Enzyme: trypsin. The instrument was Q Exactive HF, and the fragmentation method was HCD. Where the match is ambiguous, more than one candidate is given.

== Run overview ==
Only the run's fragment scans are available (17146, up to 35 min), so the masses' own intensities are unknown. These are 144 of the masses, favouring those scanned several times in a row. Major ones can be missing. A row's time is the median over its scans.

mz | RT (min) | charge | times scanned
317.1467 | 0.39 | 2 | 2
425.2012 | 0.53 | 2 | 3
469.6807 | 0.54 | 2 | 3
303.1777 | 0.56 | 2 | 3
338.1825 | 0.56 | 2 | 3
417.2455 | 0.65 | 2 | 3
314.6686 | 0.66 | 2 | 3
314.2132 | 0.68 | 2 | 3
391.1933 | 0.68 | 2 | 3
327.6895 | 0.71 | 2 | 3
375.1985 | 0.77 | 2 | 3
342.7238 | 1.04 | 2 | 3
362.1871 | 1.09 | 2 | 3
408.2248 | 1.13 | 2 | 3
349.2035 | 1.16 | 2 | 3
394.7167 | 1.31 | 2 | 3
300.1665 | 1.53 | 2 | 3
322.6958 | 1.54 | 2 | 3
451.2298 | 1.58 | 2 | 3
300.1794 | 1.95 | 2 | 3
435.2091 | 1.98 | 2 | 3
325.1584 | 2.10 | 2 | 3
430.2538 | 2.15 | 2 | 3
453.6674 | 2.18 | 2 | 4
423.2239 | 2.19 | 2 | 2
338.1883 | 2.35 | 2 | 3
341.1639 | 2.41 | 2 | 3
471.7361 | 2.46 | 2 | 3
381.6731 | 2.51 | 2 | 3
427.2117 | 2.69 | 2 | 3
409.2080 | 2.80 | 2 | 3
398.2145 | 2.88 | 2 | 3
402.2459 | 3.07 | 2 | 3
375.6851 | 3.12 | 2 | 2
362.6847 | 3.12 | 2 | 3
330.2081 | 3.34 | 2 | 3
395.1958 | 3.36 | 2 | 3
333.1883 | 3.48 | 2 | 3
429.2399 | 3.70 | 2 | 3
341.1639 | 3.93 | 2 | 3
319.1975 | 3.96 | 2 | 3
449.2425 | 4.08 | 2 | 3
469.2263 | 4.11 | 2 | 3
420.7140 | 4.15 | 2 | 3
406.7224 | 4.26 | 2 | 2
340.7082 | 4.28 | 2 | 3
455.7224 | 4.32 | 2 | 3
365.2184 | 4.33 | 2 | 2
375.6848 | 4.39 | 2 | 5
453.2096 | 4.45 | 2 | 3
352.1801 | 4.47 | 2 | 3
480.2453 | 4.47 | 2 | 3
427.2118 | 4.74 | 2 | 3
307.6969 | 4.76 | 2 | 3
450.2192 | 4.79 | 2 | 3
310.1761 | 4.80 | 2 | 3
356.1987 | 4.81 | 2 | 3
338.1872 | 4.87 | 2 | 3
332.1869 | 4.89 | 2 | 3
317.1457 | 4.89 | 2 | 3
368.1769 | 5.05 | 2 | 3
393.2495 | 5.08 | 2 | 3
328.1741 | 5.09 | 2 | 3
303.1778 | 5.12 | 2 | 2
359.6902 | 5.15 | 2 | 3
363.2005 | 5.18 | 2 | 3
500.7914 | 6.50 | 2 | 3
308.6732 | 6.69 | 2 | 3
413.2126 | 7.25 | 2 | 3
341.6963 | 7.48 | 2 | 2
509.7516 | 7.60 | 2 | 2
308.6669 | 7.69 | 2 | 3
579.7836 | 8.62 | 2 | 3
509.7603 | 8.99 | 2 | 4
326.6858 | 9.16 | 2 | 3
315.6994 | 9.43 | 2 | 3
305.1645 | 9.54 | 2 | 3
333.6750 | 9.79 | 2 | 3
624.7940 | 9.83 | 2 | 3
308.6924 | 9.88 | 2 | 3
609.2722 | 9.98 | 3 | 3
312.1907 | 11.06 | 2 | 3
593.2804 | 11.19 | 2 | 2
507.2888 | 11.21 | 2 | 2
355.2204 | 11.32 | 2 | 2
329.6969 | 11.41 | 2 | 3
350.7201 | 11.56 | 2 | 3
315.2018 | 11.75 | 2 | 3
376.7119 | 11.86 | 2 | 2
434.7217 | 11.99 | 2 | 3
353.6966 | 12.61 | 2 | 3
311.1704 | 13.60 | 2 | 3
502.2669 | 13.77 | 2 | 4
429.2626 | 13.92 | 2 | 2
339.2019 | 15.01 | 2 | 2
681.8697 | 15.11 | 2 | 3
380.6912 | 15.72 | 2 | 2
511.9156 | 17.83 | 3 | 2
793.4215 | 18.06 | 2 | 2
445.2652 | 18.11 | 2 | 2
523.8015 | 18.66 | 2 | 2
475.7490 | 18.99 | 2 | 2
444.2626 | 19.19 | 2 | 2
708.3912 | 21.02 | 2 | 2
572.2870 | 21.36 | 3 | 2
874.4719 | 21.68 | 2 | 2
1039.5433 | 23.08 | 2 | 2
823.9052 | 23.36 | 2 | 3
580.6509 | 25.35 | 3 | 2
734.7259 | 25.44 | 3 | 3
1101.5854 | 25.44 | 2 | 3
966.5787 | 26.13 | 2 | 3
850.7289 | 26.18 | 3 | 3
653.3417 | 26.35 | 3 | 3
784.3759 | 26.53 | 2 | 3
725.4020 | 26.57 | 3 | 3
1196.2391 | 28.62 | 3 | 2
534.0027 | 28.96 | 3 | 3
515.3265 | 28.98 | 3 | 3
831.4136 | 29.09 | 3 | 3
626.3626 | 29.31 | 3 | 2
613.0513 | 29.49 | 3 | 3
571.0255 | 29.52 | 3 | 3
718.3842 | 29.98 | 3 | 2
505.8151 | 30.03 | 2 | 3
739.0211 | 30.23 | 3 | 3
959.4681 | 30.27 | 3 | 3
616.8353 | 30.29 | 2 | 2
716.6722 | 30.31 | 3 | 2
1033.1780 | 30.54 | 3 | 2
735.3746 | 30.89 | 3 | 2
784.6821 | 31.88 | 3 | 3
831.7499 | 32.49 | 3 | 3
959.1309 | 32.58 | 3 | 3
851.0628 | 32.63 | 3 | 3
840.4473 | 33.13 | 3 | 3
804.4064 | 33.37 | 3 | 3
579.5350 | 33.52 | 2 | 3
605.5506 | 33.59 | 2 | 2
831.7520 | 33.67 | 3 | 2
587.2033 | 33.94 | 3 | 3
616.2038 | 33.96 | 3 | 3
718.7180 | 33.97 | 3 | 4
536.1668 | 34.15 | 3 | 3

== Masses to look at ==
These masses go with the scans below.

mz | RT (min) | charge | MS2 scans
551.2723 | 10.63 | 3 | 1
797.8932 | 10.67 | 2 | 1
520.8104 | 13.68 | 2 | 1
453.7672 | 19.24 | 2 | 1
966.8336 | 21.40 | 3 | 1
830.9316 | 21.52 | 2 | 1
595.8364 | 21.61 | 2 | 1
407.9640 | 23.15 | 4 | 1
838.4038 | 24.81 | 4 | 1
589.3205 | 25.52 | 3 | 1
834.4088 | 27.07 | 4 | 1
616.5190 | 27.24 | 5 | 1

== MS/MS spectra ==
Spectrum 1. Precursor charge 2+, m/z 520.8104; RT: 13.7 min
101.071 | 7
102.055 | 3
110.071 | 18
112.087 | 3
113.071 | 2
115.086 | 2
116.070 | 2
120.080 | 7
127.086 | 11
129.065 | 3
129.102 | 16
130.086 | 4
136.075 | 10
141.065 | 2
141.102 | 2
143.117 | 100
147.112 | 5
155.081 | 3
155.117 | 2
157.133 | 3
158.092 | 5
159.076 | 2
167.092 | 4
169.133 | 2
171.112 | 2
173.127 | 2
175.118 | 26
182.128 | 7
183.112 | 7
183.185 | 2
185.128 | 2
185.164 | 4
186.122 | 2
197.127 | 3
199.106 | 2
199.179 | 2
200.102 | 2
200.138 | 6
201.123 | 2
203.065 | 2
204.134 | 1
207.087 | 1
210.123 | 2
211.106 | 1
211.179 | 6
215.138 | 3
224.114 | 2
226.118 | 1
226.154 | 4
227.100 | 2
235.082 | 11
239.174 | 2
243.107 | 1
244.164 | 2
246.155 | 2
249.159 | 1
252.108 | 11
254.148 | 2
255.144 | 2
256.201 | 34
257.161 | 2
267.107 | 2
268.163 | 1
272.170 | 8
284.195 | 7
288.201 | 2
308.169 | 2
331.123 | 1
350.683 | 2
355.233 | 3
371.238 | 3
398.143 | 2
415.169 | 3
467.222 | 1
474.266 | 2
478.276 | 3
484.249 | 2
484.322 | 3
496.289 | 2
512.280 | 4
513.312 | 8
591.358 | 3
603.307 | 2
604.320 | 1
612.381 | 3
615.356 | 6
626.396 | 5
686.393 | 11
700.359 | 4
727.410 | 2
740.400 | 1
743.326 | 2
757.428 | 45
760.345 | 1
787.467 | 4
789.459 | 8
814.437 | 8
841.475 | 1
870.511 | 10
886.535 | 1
Candidates, best first:
1. (+57.02)-IIAAGANVVR (85%)
2. none of these (15%)
Marked peaks: 101.07 (int(AG-CO)), 112.09 (immonium R-NH3), 129.07 (int(AG)), 143.12 (a1), 157.13 (int(IA-CO)), 158.09 (y1-NH3), 171.11 (b1), 175.12 (y1), 185.13 (int(IA)), 200.10 (int(AAG)), 243.11 (int(GAN)), 256.20 (a2), 257.16 (y2-NH3), 284.20 (b2), 355.23 (b3), 615.36 (y6), 686.39 (y7), 740.40 (y8-NH3), 757.43 (y8), 870.51 (y9)

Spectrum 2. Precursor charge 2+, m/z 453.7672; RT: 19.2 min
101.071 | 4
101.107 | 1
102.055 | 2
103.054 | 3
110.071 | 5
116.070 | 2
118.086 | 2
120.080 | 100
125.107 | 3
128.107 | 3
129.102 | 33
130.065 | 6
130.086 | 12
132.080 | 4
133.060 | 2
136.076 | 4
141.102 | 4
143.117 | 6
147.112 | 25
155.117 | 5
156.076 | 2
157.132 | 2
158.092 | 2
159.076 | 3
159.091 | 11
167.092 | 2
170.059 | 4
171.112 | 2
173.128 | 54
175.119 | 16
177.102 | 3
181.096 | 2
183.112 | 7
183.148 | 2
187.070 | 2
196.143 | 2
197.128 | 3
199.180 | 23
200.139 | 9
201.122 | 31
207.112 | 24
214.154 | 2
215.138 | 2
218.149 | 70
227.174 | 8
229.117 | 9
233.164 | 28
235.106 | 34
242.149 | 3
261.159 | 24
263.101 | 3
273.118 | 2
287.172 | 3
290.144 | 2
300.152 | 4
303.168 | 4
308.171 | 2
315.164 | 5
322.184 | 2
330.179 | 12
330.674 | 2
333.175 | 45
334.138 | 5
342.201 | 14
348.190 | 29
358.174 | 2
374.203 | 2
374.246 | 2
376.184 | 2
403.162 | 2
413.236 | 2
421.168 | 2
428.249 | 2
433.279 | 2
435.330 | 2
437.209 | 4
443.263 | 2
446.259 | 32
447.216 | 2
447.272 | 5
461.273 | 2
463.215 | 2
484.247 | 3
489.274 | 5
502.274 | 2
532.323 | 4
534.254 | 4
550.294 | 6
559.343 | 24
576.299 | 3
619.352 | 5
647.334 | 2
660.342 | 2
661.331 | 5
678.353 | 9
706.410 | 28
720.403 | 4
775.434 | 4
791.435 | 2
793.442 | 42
Candidates, best first:
1. ISFLIDAK (99%)
Marked peaks: 101.11 (immonium K), 120.08 (immonium F), 129.10 (y1-H2O), 130.09 (y1-NH3), 147.11 (y1), 159.08 (int(DA-CO)), 173.13 (a2), 183.11 (b2-H2O), 187.07 (int(DA)), 199.18 (int(LI-CO)), 200.14 (y2-H2O), 201.12 (b2), 207.11 (int(SF-CO)), 218.15 (y2), 227.17 (int(LI)), 229.12 (int(ID)), 233.16 (int(FL-CO)), 235.11 (int(SF)), 261.16 (int(FL)), 300.15 (int(IDA)), 315.16 (y3-H2O), 330.18 (b3-H2O), 333.18 (y3), 342.20 (int(LID)), 348.19 (b3), 413.24 (int(LIDA)), 428.25 (y4-H2O), 433.28 (a4), 443.26 (b4-H2O), 446.26 (y4), 461.27 (b4), 559.34 (y5), 706.41 (y6), 775.43 (y7-H2O), 793.44 (y7)

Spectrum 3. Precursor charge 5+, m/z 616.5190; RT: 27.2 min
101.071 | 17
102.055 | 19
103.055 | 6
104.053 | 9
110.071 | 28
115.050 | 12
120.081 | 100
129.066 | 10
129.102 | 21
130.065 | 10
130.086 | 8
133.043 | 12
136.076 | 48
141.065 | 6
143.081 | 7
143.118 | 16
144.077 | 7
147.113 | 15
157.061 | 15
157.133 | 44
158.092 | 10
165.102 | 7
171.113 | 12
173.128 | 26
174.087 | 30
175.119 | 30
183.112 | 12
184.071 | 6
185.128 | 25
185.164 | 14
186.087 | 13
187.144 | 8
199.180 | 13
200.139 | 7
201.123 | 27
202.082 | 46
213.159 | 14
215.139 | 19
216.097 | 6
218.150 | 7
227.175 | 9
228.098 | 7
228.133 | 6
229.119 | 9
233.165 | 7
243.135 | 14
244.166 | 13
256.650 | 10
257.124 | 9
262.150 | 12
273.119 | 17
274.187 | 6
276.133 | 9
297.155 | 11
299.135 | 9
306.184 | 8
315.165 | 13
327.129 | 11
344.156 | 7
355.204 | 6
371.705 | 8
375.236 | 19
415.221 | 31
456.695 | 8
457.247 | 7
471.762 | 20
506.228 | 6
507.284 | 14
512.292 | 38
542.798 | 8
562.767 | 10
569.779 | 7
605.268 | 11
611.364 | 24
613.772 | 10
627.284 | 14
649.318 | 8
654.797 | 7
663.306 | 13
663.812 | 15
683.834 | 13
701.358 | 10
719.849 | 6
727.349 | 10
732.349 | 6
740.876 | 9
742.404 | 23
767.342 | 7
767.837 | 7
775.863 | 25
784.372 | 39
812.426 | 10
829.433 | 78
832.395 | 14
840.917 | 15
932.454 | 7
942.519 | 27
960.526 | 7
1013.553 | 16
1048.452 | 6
Candidates, best first:
1. NSLDSVSDRDHVLELLSNAAISMVHLSR (99%)
Marked peaks: 102.06 (immonium E), 104.05 (immonium M), 110.07 (immonium H), 143.08 (int(AA)), 157.13 (int(AI-CO)), 158.09 (y1-NH3), 173.13 (int(SL-CO)), 174.09 (a2), 175.12 (y1), 183.11 (int(SL-H2O)), 184.07 (b2-H2O), 185.13 (int(AI)), 185.16 (int(VL-CO)), 186.09 (int(NA)), 199.18 (int(LL-CO)), 201.12 (int(SL)), 202.08 (b2), 213.16 (int(VL)), 215.14 (int(LE-CO)), 227.18 (int(LL)), 229.12 (int(LD)), 243.14 (int(LE)), 256.65 (y4²⁺), 257.12 (int(NAA)), 262.15 (y2), 273.12 (int(SNA)), 297.16 (b3-H2O), 306.18 (y5²⁺), 315.17 (b3), 344.16 (int(SNAA)), 371.71 (y6²⁺), 375.24 (y3), 415.22 (y7²⁺), 471.76 (y8²⁺), 507.28 (y9²⁺), 512.29 (y4), 542.80 (y10²⁺), 611.36 (y5), 613.77 (b11²⁺), 654.80 (b12-NH3²⁺), 663.31 (b12²⁺), 663.81 (b12²⁺ isotope), 719.85 (b13²⁺), 742.40 (y6), 775.86 (b14-NH3²⁺), 784.37 (b14²⁺), 812.43 (y15-NH3²⁺), 829.43 (y7), 832.40 (b15-NH3²⁺), 840.92 (b15²⁺), 932.45 (b17-NH3²⁺), 942.52 (y8), 1013.55 (y9)

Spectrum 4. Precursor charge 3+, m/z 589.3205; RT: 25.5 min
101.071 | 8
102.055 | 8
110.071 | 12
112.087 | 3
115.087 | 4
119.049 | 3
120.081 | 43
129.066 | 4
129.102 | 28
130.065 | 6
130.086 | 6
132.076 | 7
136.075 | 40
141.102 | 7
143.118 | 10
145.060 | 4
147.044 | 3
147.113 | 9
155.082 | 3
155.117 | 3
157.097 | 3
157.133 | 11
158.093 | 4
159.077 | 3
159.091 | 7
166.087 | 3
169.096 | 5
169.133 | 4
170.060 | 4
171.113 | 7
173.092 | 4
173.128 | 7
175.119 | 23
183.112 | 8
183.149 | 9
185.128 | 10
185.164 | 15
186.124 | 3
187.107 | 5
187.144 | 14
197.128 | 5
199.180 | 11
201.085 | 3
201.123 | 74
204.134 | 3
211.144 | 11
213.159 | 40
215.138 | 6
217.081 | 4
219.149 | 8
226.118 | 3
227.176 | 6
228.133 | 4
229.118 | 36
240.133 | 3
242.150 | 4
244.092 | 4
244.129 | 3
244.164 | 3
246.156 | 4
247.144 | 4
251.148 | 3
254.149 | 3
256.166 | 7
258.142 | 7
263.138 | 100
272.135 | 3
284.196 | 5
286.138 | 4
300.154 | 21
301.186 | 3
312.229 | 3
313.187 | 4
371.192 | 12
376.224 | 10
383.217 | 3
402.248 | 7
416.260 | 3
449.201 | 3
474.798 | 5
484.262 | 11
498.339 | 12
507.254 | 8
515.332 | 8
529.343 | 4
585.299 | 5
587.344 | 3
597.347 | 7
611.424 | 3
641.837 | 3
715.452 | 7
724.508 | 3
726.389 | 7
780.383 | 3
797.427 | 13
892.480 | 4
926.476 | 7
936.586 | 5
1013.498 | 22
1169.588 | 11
Candidates, best first:
1. DLAAILGVSEAELTHAR (99%)
Marked peaks: 102.06 (immonium E), 110.07 (immonium H), 112.09 (immonium R-NH3), 158.09 (y1-NH3), 175.12 (y1), 201.12 (a2), 226.12 (int(GVS-H2O)), 229.12 (b2), 244.13 (int(GVS)), 246.16 (y2), 256.17 (int(LAA)), 284.20 (int(ILG)), 300.15 (b3), 371.19 (b4), 383.22 (y3), 484.26 (y4), 507.25 (y9²⁺), 585.30 (y11²⁺), 597.35 (y5), 641.84 (y12²⁺), 726.39 (y6), 797.43 (y7), 926.48 (y8), 1013.50 (y9)

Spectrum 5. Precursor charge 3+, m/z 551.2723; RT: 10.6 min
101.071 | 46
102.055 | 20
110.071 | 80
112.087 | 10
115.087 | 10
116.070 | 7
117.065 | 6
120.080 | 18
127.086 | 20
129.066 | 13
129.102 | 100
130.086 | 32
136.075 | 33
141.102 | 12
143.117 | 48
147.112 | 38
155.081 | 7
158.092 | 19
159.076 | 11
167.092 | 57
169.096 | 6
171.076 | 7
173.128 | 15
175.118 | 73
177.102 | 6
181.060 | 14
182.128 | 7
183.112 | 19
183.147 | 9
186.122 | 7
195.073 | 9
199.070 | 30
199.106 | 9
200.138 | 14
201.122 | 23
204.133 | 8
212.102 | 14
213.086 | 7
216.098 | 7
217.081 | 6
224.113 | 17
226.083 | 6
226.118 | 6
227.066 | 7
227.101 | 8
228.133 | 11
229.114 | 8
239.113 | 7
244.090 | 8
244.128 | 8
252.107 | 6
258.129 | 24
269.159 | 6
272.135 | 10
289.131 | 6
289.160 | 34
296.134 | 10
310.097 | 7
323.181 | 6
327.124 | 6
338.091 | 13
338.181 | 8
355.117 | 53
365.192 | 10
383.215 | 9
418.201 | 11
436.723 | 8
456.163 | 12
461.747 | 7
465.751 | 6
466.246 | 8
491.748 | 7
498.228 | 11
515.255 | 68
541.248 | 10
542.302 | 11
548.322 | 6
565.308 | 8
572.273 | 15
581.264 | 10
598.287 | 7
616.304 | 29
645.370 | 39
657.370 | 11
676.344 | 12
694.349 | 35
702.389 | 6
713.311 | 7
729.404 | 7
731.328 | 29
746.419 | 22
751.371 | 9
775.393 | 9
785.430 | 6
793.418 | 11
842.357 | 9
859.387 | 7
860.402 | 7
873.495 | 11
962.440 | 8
Candidates, best first:
1. (+57.02)-IGHTVEVQDTPENR (55%)
2. IGH(+57.02)TVEVQDTPENR (15%)
3. none of these (30%)
Marked peaks, taking the likeliest candidate: 101.07 (immonium Q), 102.06 (immonium E), 110.07 (immonium H), 112.09 (immonium R-NH3), 143.12 (a1), 158.09 (y1-NH3), 175.12 (y1), 200.14 (a2), 228.13 (b2), 258.13 (y4²⁺), 272.14 (y2-NH3), 289.16 (y2), 296.13 (int(GHT)), 338.18 (int(HTV)), 365.19 (b3), 418.20 (y3), 498.23 (y4-NH3), 515.26 (y4), 565.31 (b5), 598.29 (y5-H2O), 616.30 (y5), 676.34 (b6-H2O), 694.35 (b6), 731.33 (y6), 793.42 (b7), 842.36 (y7-NH3), 859.39 (y7)

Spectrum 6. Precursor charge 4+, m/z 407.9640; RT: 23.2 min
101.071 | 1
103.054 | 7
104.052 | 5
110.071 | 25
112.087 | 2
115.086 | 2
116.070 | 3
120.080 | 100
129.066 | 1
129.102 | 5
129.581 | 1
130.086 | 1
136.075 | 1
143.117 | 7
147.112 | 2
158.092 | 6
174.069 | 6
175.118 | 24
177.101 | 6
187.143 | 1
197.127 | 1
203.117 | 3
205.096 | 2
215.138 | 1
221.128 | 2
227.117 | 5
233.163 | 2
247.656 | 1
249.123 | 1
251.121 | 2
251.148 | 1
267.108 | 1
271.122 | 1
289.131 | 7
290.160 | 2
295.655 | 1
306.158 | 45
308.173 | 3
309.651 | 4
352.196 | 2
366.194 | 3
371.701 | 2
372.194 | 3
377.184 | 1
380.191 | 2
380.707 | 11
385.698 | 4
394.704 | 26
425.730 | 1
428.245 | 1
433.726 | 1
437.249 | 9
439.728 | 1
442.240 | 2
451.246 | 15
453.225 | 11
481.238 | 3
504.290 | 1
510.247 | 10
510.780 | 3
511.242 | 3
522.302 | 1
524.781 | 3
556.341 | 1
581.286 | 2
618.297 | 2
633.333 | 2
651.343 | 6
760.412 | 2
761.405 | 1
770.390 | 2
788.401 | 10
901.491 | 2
Candidates, best first:
1. GIHTLEHLFAGFMR (99%)
Marked peaks: 101.07 (int(AG-CO)), 104.05 (immonium M), 110.07 (immonium H), 112.09 (immonium R-NH3), 120.08 (immonium F), 129.07 (int(AG)), 143.12 (a2), 158.09 (y1-NH3), 175.12 (y1), 177.10 (int(GF-CO)), 187.14 (int(TL-CO)), 197.13 (int(TL-H2O)), 205.10 (int(GF)), 215.14 (int(TL)), 227.12 (y3²⁺), 251.15 (int(IH)), 267.11 (int(EH)), 289.13 (y2-NH3), 290.16 (b3-H2O), 306.16 (y2), 308.17 (b3), 352.20 (int(IHT)), 380.19 (int(LEH)), 385.70 (b7-H2O²⁺), 394.70 (b7²⁺), 442.24 (b8-H2O²⁺), 451.25 (b8²⁺), 453.23 (y3), 481.24 (y8-NH3²⁺), 504.29 (b5-H2O), 510.25 (y4), 522.30 (b5), 524.78 (b9²⁺), 581.29 (y5), 633.33 (b6-H2O), 651.34 (b6), 760.41 (a7), 770.39 (b7-H2O), 788.40 (b7), 901.49 (b8)

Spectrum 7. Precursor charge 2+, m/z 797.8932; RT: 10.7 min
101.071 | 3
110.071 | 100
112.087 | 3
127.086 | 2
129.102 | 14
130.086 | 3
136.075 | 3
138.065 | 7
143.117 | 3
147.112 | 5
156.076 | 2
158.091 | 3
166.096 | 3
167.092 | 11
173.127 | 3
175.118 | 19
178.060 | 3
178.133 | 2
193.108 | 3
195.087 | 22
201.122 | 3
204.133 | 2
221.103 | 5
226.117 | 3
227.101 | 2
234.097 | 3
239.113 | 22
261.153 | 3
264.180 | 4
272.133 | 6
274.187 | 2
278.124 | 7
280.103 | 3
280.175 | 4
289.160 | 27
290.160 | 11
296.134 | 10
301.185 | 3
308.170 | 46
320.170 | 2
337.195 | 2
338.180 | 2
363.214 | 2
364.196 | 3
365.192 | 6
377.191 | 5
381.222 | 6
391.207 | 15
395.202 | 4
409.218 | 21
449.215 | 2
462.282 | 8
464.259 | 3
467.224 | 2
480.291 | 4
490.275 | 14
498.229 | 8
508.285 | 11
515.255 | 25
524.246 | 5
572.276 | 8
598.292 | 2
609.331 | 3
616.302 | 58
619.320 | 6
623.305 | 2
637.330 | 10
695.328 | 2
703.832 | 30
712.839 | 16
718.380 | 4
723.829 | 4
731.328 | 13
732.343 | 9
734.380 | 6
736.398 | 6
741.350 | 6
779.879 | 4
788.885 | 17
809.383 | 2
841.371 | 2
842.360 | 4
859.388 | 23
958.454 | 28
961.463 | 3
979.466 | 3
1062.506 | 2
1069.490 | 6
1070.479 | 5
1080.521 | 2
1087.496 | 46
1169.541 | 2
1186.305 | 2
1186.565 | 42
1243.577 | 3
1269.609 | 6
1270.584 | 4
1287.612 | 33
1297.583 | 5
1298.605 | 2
Candidates, best first:
1. IGHTVEVQDTPENR (99%)
Marked peaks: 101.07 (immonium Q), 110.07 (immonium H), 112.09 (immonium R-NH3), 143.12 (a2), 158.09 (y1-NH3), 167.09 (int(GH-CO)), 173.13 (int(TV-CO)), 175.12 (y1), 195.09 (int(GH)), 201.12 (int(TV)), 221.10 (int(HT-H2O)), 227.10 (int(PE)), 239.11 (int(HT)), 272.13 (y2-NH3), 278.12 (int(GHT-H2O)), 280.18 (a3), 289.16 (y2), 290.16 (b3-H2O), 296.13 (int(GHT)), 308.17 (b3), 320.17 (int(HTV-H2O)), 338.18 (int(HTV)), 381.22 (a4), 391.21 (b4-H2O), 395.20 (int(GHTV)), 409.22 (b4), 467.22 (int(HTVE)), 480.29 (a5), 490.28 (b5-H2O), 498.23 (y4-NH3), 508.29 (b5), 515.26 (y4), 598.29 (y5-H2O), 609.33 (a6), 616.30 (y5), 619.32 (b6-H2O), 637.33 (b6), 703.83 (y12-H2O²⁺), 712.84 (y12²⁺), 718.38 (b7-H2O), 731.33 (y6), 732.34 (y13-H2O²⁺), 736.40 (b7), 741.35 (y13²⁺), 788.89 (prec-H2O²⁺), 841.37 (y7-H2O), 842.36 (y7-NH3), 859.39 (y7), 958.45 (y8), 961.46 (b9-H2O), 1069.49 (y9-H2O), 1070.48 (y9-NH3), 1080.52 (b10), 1087.50 (y9), 1169.54 (y10-NH3), 1186.57 (y10), 1269.61 (y11-H2O), 1270.58 (y11-NH3), 1287.61 (y11)

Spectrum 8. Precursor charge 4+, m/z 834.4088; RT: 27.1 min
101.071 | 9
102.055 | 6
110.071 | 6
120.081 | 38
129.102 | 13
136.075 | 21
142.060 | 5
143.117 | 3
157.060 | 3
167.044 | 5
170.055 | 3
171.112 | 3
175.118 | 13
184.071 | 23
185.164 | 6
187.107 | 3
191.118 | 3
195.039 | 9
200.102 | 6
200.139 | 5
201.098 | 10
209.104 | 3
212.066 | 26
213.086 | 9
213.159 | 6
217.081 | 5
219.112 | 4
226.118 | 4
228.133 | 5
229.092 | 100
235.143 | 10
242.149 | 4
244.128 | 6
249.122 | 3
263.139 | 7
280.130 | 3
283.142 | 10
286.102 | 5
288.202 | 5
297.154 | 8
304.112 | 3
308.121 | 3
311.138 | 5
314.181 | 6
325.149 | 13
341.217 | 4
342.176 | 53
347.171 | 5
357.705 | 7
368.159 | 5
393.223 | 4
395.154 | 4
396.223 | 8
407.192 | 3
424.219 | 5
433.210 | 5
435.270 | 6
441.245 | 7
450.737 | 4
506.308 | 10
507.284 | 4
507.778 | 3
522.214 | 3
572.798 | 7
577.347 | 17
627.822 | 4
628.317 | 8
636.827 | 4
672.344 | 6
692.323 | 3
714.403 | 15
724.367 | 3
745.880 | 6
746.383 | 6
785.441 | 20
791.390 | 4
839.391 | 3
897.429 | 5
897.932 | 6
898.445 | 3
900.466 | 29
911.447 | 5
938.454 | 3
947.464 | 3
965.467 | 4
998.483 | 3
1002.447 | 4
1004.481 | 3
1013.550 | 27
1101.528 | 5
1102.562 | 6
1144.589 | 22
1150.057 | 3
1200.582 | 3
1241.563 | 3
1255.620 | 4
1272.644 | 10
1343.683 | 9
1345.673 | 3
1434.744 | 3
Candidates, best first:
1. NNIVYFGLDKYDVSSEFAQMLDAHAAFLR (99%)
Marked peaks: 101.07 (immonium Q), 102.06 (immonium E), 110.07 (immonium H), 120.08 (immonium F), 136.08 (immonium Y), 143.12 (int(GL-CO)), 171.11 (int(GL)), 175.12 (y1), 185.16 (int(IV-CO)), 187.11 (int(VS)), 191.12 (int(FA-CO)), 200.10 (int(AQ)), 200.14 (int(NI-CO)), 201.10 (a2), 209.10 (int(AH)), 212.07 (b2-NH3), 213.16 (int(IV)), 217.08 (int(SE)), 219.11 (int(FA)), 228.13 (int(NI)), 229.09 (b2), 235.14 (int(VY-CO)), 244.13 (int(DK)), 263.14 (int(VY)), 283.14 (int(YF-CO)), 286.10 (int(SSE-H2O)), 288.20 (y2), 304.11 (int(SSE)), 311.14 (int(YF)), 314.18 (a3), 325.15 (b3-NH3), 342.18 (b3), 347.17 (int(FAQ)), 357.71 (y6²⁺), 368.16 (int(YFG)), 393.22 (y7²⁺), 407.19 (int(DKY)), 424.22 (b4-NH3), 435.27 (y3), 441.25 (b4), 450.74 (y8²⁺), 506.31 (y4), 507.28 (y9²⁺), 522.21 (int(DKYD)), 572.80 (y10²⁺), 577.35 (y5), 627.82 (y11-H2O²⁺), 628.32 (y11-NH3²⁺), 636.83 (y11²⁺), 672.34 (y12²⁺), 714.40 (y6), 745.88 (y13²⁺), 746.38 (y13²⁺ isotope), 785.44 (y7), 897.43 (y16²⁺), 897.93 (y16²⁺ isotope), 900.47 (y8), 938.45 (y17-NH3²⁺), 965.47 (y25³⁺), 998.48 (y26³⁺), 1004.48 (y18²⁺), 1013.55 (y9), 1144.59 (y10), 1150.06 (y20²⁺), 1255.62 (y11-NH3), 1272.64 (y11), 1343.68 (y12)

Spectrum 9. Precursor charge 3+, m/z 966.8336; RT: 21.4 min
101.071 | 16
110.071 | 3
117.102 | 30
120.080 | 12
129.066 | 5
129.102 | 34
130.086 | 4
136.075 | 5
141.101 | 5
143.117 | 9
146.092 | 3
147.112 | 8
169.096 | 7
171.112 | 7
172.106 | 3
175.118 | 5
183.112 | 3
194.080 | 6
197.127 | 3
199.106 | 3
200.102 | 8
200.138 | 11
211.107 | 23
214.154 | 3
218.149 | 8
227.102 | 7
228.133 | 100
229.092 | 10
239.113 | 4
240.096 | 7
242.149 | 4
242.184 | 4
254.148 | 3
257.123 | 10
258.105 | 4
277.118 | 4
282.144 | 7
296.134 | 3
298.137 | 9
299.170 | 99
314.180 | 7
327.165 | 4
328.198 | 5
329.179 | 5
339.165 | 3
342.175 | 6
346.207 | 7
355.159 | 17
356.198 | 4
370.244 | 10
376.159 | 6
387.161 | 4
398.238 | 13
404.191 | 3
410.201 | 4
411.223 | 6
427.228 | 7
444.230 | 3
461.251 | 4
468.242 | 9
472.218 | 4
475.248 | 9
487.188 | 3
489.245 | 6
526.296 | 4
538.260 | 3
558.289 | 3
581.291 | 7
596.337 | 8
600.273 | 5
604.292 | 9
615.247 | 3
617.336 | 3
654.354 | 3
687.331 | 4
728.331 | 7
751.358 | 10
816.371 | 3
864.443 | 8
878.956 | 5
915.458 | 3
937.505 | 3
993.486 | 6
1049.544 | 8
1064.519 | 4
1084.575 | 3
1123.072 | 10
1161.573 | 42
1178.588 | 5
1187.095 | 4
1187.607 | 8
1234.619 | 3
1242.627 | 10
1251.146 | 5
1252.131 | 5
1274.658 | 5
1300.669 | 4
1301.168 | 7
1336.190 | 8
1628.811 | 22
Candidates, best first:
1. VQAVQQFGGNIKPEQLPAELFEEQAK (99%)
Marked peaks: 101.07 (immonium Q), 120.08 (immonium F), 129.10 (y1-H2O), 130.09 (y1-NH3), 141.10 (int(PA-CO)), 143.12 (int(AV-CO)), 147.11 (y1), 169.10 (int(PA)), 171.11 (int(AV)), 172.11 (int(QA-CO)), 199.11 (int(PE-CO)), 200.10 (int(QA)), 200.14 (a2), 211.11 (b2-NH3), 214.15 (int(QL-CO)), 218.15 (y2), 227.10 (int(PE)), 228.13 (b2), 229.09 (int(GGN)), 242.15 (int(QL)), 242.18 (int(IK)), 257.12 (int(QQ)), 277.12 (int(FE)), 282.14 (b3-NH3), 298.14 (int(PAE)), 299.17 (b3), 328.20 (y3-H2O), 329.18 (y3-NH3), 342.18 (int(GGNI)), 346.21 (y3), 355.16 (int(PEQ)), 370.24 (a4), 376.16 (int(FGGN)), 398.24 (b4), 404.19 (int(QQF)), 411.22 (int(LPAE)), 427.23 (int(QAVQ)), 468.24 (int(PEQL)), 475.25 (y4), 526.30 (b5), 558.29 (int(PAELF)), 581.29 (y10²⁺), 604.29 (y5), 654.35 (b6), 687.33 (int(PAELFE)), 751.36 (y6), 864.44 (y7), 878.96 (y15²⁺), 915.46 (b9), 993.49 (y8), 1049.54 (y19²⁺), 1064.52 (y9), 1123.07 (y20²⁺), 1161.57 (y10), 1178.59 (y21-NH3²⁺), 1187.10 (y21²⁺), 1242.63 (y22-NH3²⁺), 1274.66 (y11), 1300.67 (y23²⁺), 1301.17 (y23²⁺ isotope), 1336.19 (y24²⁺), 1628.81 (y14)

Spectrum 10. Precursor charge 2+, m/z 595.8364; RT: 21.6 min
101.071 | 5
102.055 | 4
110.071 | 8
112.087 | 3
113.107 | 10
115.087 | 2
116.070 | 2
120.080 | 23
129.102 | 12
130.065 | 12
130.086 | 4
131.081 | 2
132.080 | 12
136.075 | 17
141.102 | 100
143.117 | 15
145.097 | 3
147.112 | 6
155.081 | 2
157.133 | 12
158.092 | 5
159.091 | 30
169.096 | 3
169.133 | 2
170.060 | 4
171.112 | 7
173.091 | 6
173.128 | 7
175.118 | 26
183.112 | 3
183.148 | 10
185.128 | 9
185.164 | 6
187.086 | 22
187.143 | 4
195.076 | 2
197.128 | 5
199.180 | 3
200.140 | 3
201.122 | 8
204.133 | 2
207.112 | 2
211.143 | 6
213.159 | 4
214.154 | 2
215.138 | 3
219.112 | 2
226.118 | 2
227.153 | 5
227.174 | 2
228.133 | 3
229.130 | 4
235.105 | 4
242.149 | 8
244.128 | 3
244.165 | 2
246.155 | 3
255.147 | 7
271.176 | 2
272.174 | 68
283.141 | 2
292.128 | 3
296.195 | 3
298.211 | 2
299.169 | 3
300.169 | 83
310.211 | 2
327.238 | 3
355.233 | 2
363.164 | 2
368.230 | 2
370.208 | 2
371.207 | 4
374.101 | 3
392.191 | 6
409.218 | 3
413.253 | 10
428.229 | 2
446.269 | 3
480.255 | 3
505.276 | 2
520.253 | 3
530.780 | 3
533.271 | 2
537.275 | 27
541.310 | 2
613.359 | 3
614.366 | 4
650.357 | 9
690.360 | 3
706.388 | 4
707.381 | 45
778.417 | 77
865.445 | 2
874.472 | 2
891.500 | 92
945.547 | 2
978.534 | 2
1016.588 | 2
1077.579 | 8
Candidates, best first:
1. IWLAGLGAYAR (75%)
2. IWLAGIGAYAR (20%)
Marked peaks, taking the likeliest candidate: 112.09 (immonium R-NH3), 136.08 (immonium Y), 143.12 (int(GL-CO)), 157.13 (int(LA-CO)), 158.09 (y1-NH3), 159.09 (immonium W), 171.11 (int(GL)), 175.12 (y1), 185.13 (int(LA)), 207.11 (int(AY-CO)), 228.13 (int(GLG)), 229.13 (y2-NH3), 235.11 (int(AY)), 242.15 (int(LAG)), 246.16 (y2), 272.17 (a2), 292.13 (int(GAY)), 299.17 (int(AGLG)), 300.17 (b2), 355.23 (int(LAGL)), 363.16 (int(GAYA)), 371.21 (int(WLA)), 392.19 (y3-NH3), 409.22 (y3), 413.25 (b3), 428.23 (int(WLAG)), 480.26 (y4), 520.25 (y5-NH3), 530.78 (y10-NH3²⁺), 537.28 (y5), 541.31 (b5), 650.36 (y6), 690.36 (y7-NH3), 707.38 (y7), 778.42 (y8), 874.47 (y9-NH3), 891.50 (y9), 1077.58 (y10)

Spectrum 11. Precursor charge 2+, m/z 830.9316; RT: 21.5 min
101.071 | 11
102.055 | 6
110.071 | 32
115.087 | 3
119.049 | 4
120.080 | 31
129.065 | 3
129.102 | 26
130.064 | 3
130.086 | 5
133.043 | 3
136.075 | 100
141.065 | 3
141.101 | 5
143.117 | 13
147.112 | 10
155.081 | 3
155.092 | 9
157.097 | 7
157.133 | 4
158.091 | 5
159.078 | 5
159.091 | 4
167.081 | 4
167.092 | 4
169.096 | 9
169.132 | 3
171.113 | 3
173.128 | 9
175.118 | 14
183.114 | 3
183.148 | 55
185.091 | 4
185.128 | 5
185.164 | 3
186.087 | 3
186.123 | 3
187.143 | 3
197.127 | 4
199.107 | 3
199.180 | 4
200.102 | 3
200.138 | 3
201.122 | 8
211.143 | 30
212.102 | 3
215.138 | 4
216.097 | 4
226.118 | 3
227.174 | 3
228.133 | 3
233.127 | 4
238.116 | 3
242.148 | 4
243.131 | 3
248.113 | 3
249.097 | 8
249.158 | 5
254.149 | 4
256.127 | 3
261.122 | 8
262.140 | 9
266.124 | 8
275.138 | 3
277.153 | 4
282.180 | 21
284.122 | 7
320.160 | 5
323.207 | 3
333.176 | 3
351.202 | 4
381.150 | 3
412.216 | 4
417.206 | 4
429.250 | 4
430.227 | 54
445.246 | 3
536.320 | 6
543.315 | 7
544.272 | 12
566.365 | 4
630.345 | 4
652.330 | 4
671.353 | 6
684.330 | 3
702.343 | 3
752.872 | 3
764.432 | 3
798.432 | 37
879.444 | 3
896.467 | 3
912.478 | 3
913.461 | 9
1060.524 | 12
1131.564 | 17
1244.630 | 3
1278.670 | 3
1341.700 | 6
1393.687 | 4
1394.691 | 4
Candidates, best first:
1. GVYPIAFDPASLPADK (99%)
Marked peaks: 120.08 (immonium F), 129.10 (a2), 130.09 (y1-NH3), 136.08 (immonium Y), 141.10 (int(PA-CO)), 147.11 (y1), 157.10 (b2), 157.13 (int(IA-CO)), 169.10 (int(PA)), 173.13 (int(SL-CO)), 183.11 (int(SL-H2O)), 183.15 (int(PI-CO)), 185.13 (int(IA)), 201.12 (int(SL)), 211.14 (int(PI)), 233.13 (int(YP-CO)), 238.12 (int(PAS-H2O)), 256.13 (int(PAS)), 261.12 (int(YP)), 262.14 (y2), 282.18 (int(PIA)), 284.12 (int(DPA)), 320.16 (b3), 333.18 (y3), 412.22 (y4-H2O), 417.21 (b4), 429.25 (int(PIAF)), 430.23 (y4), 445.25 (int(YPIA)), 543.32 (y5), 544.27 (int(PIAFD)), 630.35 (y6), 671.35 (y13²⁺), 798.43 (y8), 913.46 (y9), 1060.52 (y10), 1131.56 (y11), 1341.70 (y13)

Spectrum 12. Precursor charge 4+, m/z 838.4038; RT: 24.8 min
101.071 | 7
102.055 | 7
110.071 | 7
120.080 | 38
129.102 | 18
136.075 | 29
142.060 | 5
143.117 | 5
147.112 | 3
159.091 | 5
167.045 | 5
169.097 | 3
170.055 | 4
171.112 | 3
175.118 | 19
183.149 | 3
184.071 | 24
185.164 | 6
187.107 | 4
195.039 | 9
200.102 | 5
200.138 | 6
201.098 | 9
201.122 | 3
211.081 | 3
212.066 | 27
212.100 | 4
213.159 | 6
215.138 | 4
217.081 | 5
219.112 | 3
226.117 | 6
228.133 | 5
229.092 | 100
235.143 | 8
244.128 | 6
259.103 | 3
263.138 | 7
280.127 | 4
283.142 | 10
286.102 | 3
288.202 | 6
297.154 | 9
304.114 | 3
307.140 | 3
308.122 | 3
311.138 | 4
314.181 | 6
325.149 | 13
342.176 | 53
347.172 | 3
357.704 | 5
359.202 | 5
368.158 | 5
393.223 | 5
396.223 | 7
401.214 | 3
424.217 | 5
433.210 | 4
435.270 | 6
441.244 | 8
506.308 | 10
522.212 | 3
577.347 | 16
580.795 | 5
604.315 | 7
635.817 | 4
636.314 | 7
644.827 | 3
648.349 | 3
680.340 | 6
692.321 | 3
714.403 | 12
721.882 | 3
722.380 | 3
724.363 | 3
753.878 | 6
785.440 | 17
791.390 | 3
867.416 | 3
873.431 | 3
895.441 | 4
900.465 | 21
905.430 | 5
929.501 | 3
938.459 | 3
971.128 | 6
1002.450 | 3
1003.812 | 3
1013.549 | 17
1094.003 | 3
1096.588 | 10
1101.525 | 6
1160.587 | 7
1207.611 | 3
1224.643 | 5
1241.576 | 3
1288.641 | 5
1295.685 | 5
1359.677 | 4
Relative to scan 8, this peptide measures about 15.98 Da heavier. Recurring here: that scan's y4, y5, y6, y6²⁺, y7, y7²⁺, y8 and y9. Moved by the same mass, divided by the ion's charge: that scan's y10 to 1160.59, y10²⁺ to 580.80, y11 to 1288.64, y11²⁺ to 644.83, y12 to 1359.68.
Candidates, best first:
1. NNIVYFGLDKYDVSSEFAQM(+15.99)LDAHAAFLR (99%)
Marked peaks: 101.07 (immonium Q), 102.06 (immonium E), 110.07 (immonium H), 120.08 (immonium F), 136.08 (immonium Y), 143.12 (int(GL-CO)), 169.10 (int(VS-H2O)), 171.11 (int(GL)), 175.12 (y1), 185.16 (int(IV-CO)), 187.11 (int(VS)), 200.10 (int(AQ)), 200.14 (int(NI-CO)), 201.10 (a2), 211.08 (b2-H2O), 212.07 (b2-NH3), 213.16 (int(IV)), 217.08 (int(SE)), 219.11 (int(FA)), 228.13 (int(NI)), 229.09 (b2), 235.14 (int(VY-CO)), 244.13 (int(DK)), 263.14 (int(VY)), 283.14 (int(YF-CO)), 286.10 (int(SSE-H2O)), 288.20 (y2), 304.11 (int(SSE)), 311.14 (int(YF)), 314.18 (a3), 325.15 (b3-NH3), 342.18 (b3), 347.17 (int(FAQ)), 357.70 (y6²⁺), 368.16 (int(YFG)), 393.22 (y7²⁺), 424.22 (b4-NH3), 433.21 (int(FGLD)), 435.27 (y3), 441.24 (b4), 506.31 (y4), 577.35 (y5), 580.80 (y10²⁺), 635.82 (y11-H2O²⁺), 636.31 (y11-NH3²⁺), 644.83 (y11²⁺), 680.34 (y12²⁺), 714.40 (y6), 721.88 (y13-CH4SO²⁺), 722.38 (y13-CH4SO²⁺ isotope), 753.88 (y13²⁺), 785.44 (y7), 867.42 (y23³⁺), 873.43 (y16-CH4SO²⁺), 900.47 (y8), 905.43 (y16²⁺), 1003.81 (y26³⁺), 1013.55 (y9), 1094.00 (y19²⁺), 1096.59 (y10-CH4SO), 1160.59 (y10), 1224.64 (y11-CH4SO), 1288.64 (y11), 1295.69 (y12-CH4SO), 1359.68 (y12)

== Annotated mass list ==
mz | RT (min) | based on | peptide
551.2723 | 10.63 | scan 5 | (+57.02)-IGHTVEVQDTPENR (uncertain)
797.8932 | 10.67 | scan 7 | IGHTVEVQDTPENR
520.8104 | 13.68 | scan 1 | (+57.02)-IIAAGANVVR
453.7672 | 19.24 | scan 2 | ISFLIDAK
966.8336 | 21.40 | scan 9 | VQAVQQFGGNIKPEQLPAELFEEQAK
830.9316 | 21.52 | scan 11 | GVYPIAFDPASLPADK
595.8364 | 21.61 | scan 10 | IWLAGLGAYAR (I or L uncertain)
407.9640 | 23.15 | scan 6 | GIHTLEHLFAGFMR
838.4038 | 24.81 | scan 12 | NNIVYFGLDKYDVSSEFAQM(+15.99)LDAHAAFLR
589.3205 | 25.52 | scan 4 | DLAAILGVSEAELTHAR
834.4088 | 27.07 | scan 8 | NNIVYFGLDKYDVSSEFAQMLDAHAAFLR
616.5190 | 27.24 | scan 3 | NSLDSVSDRDHVLELLSNAAISMVHLSR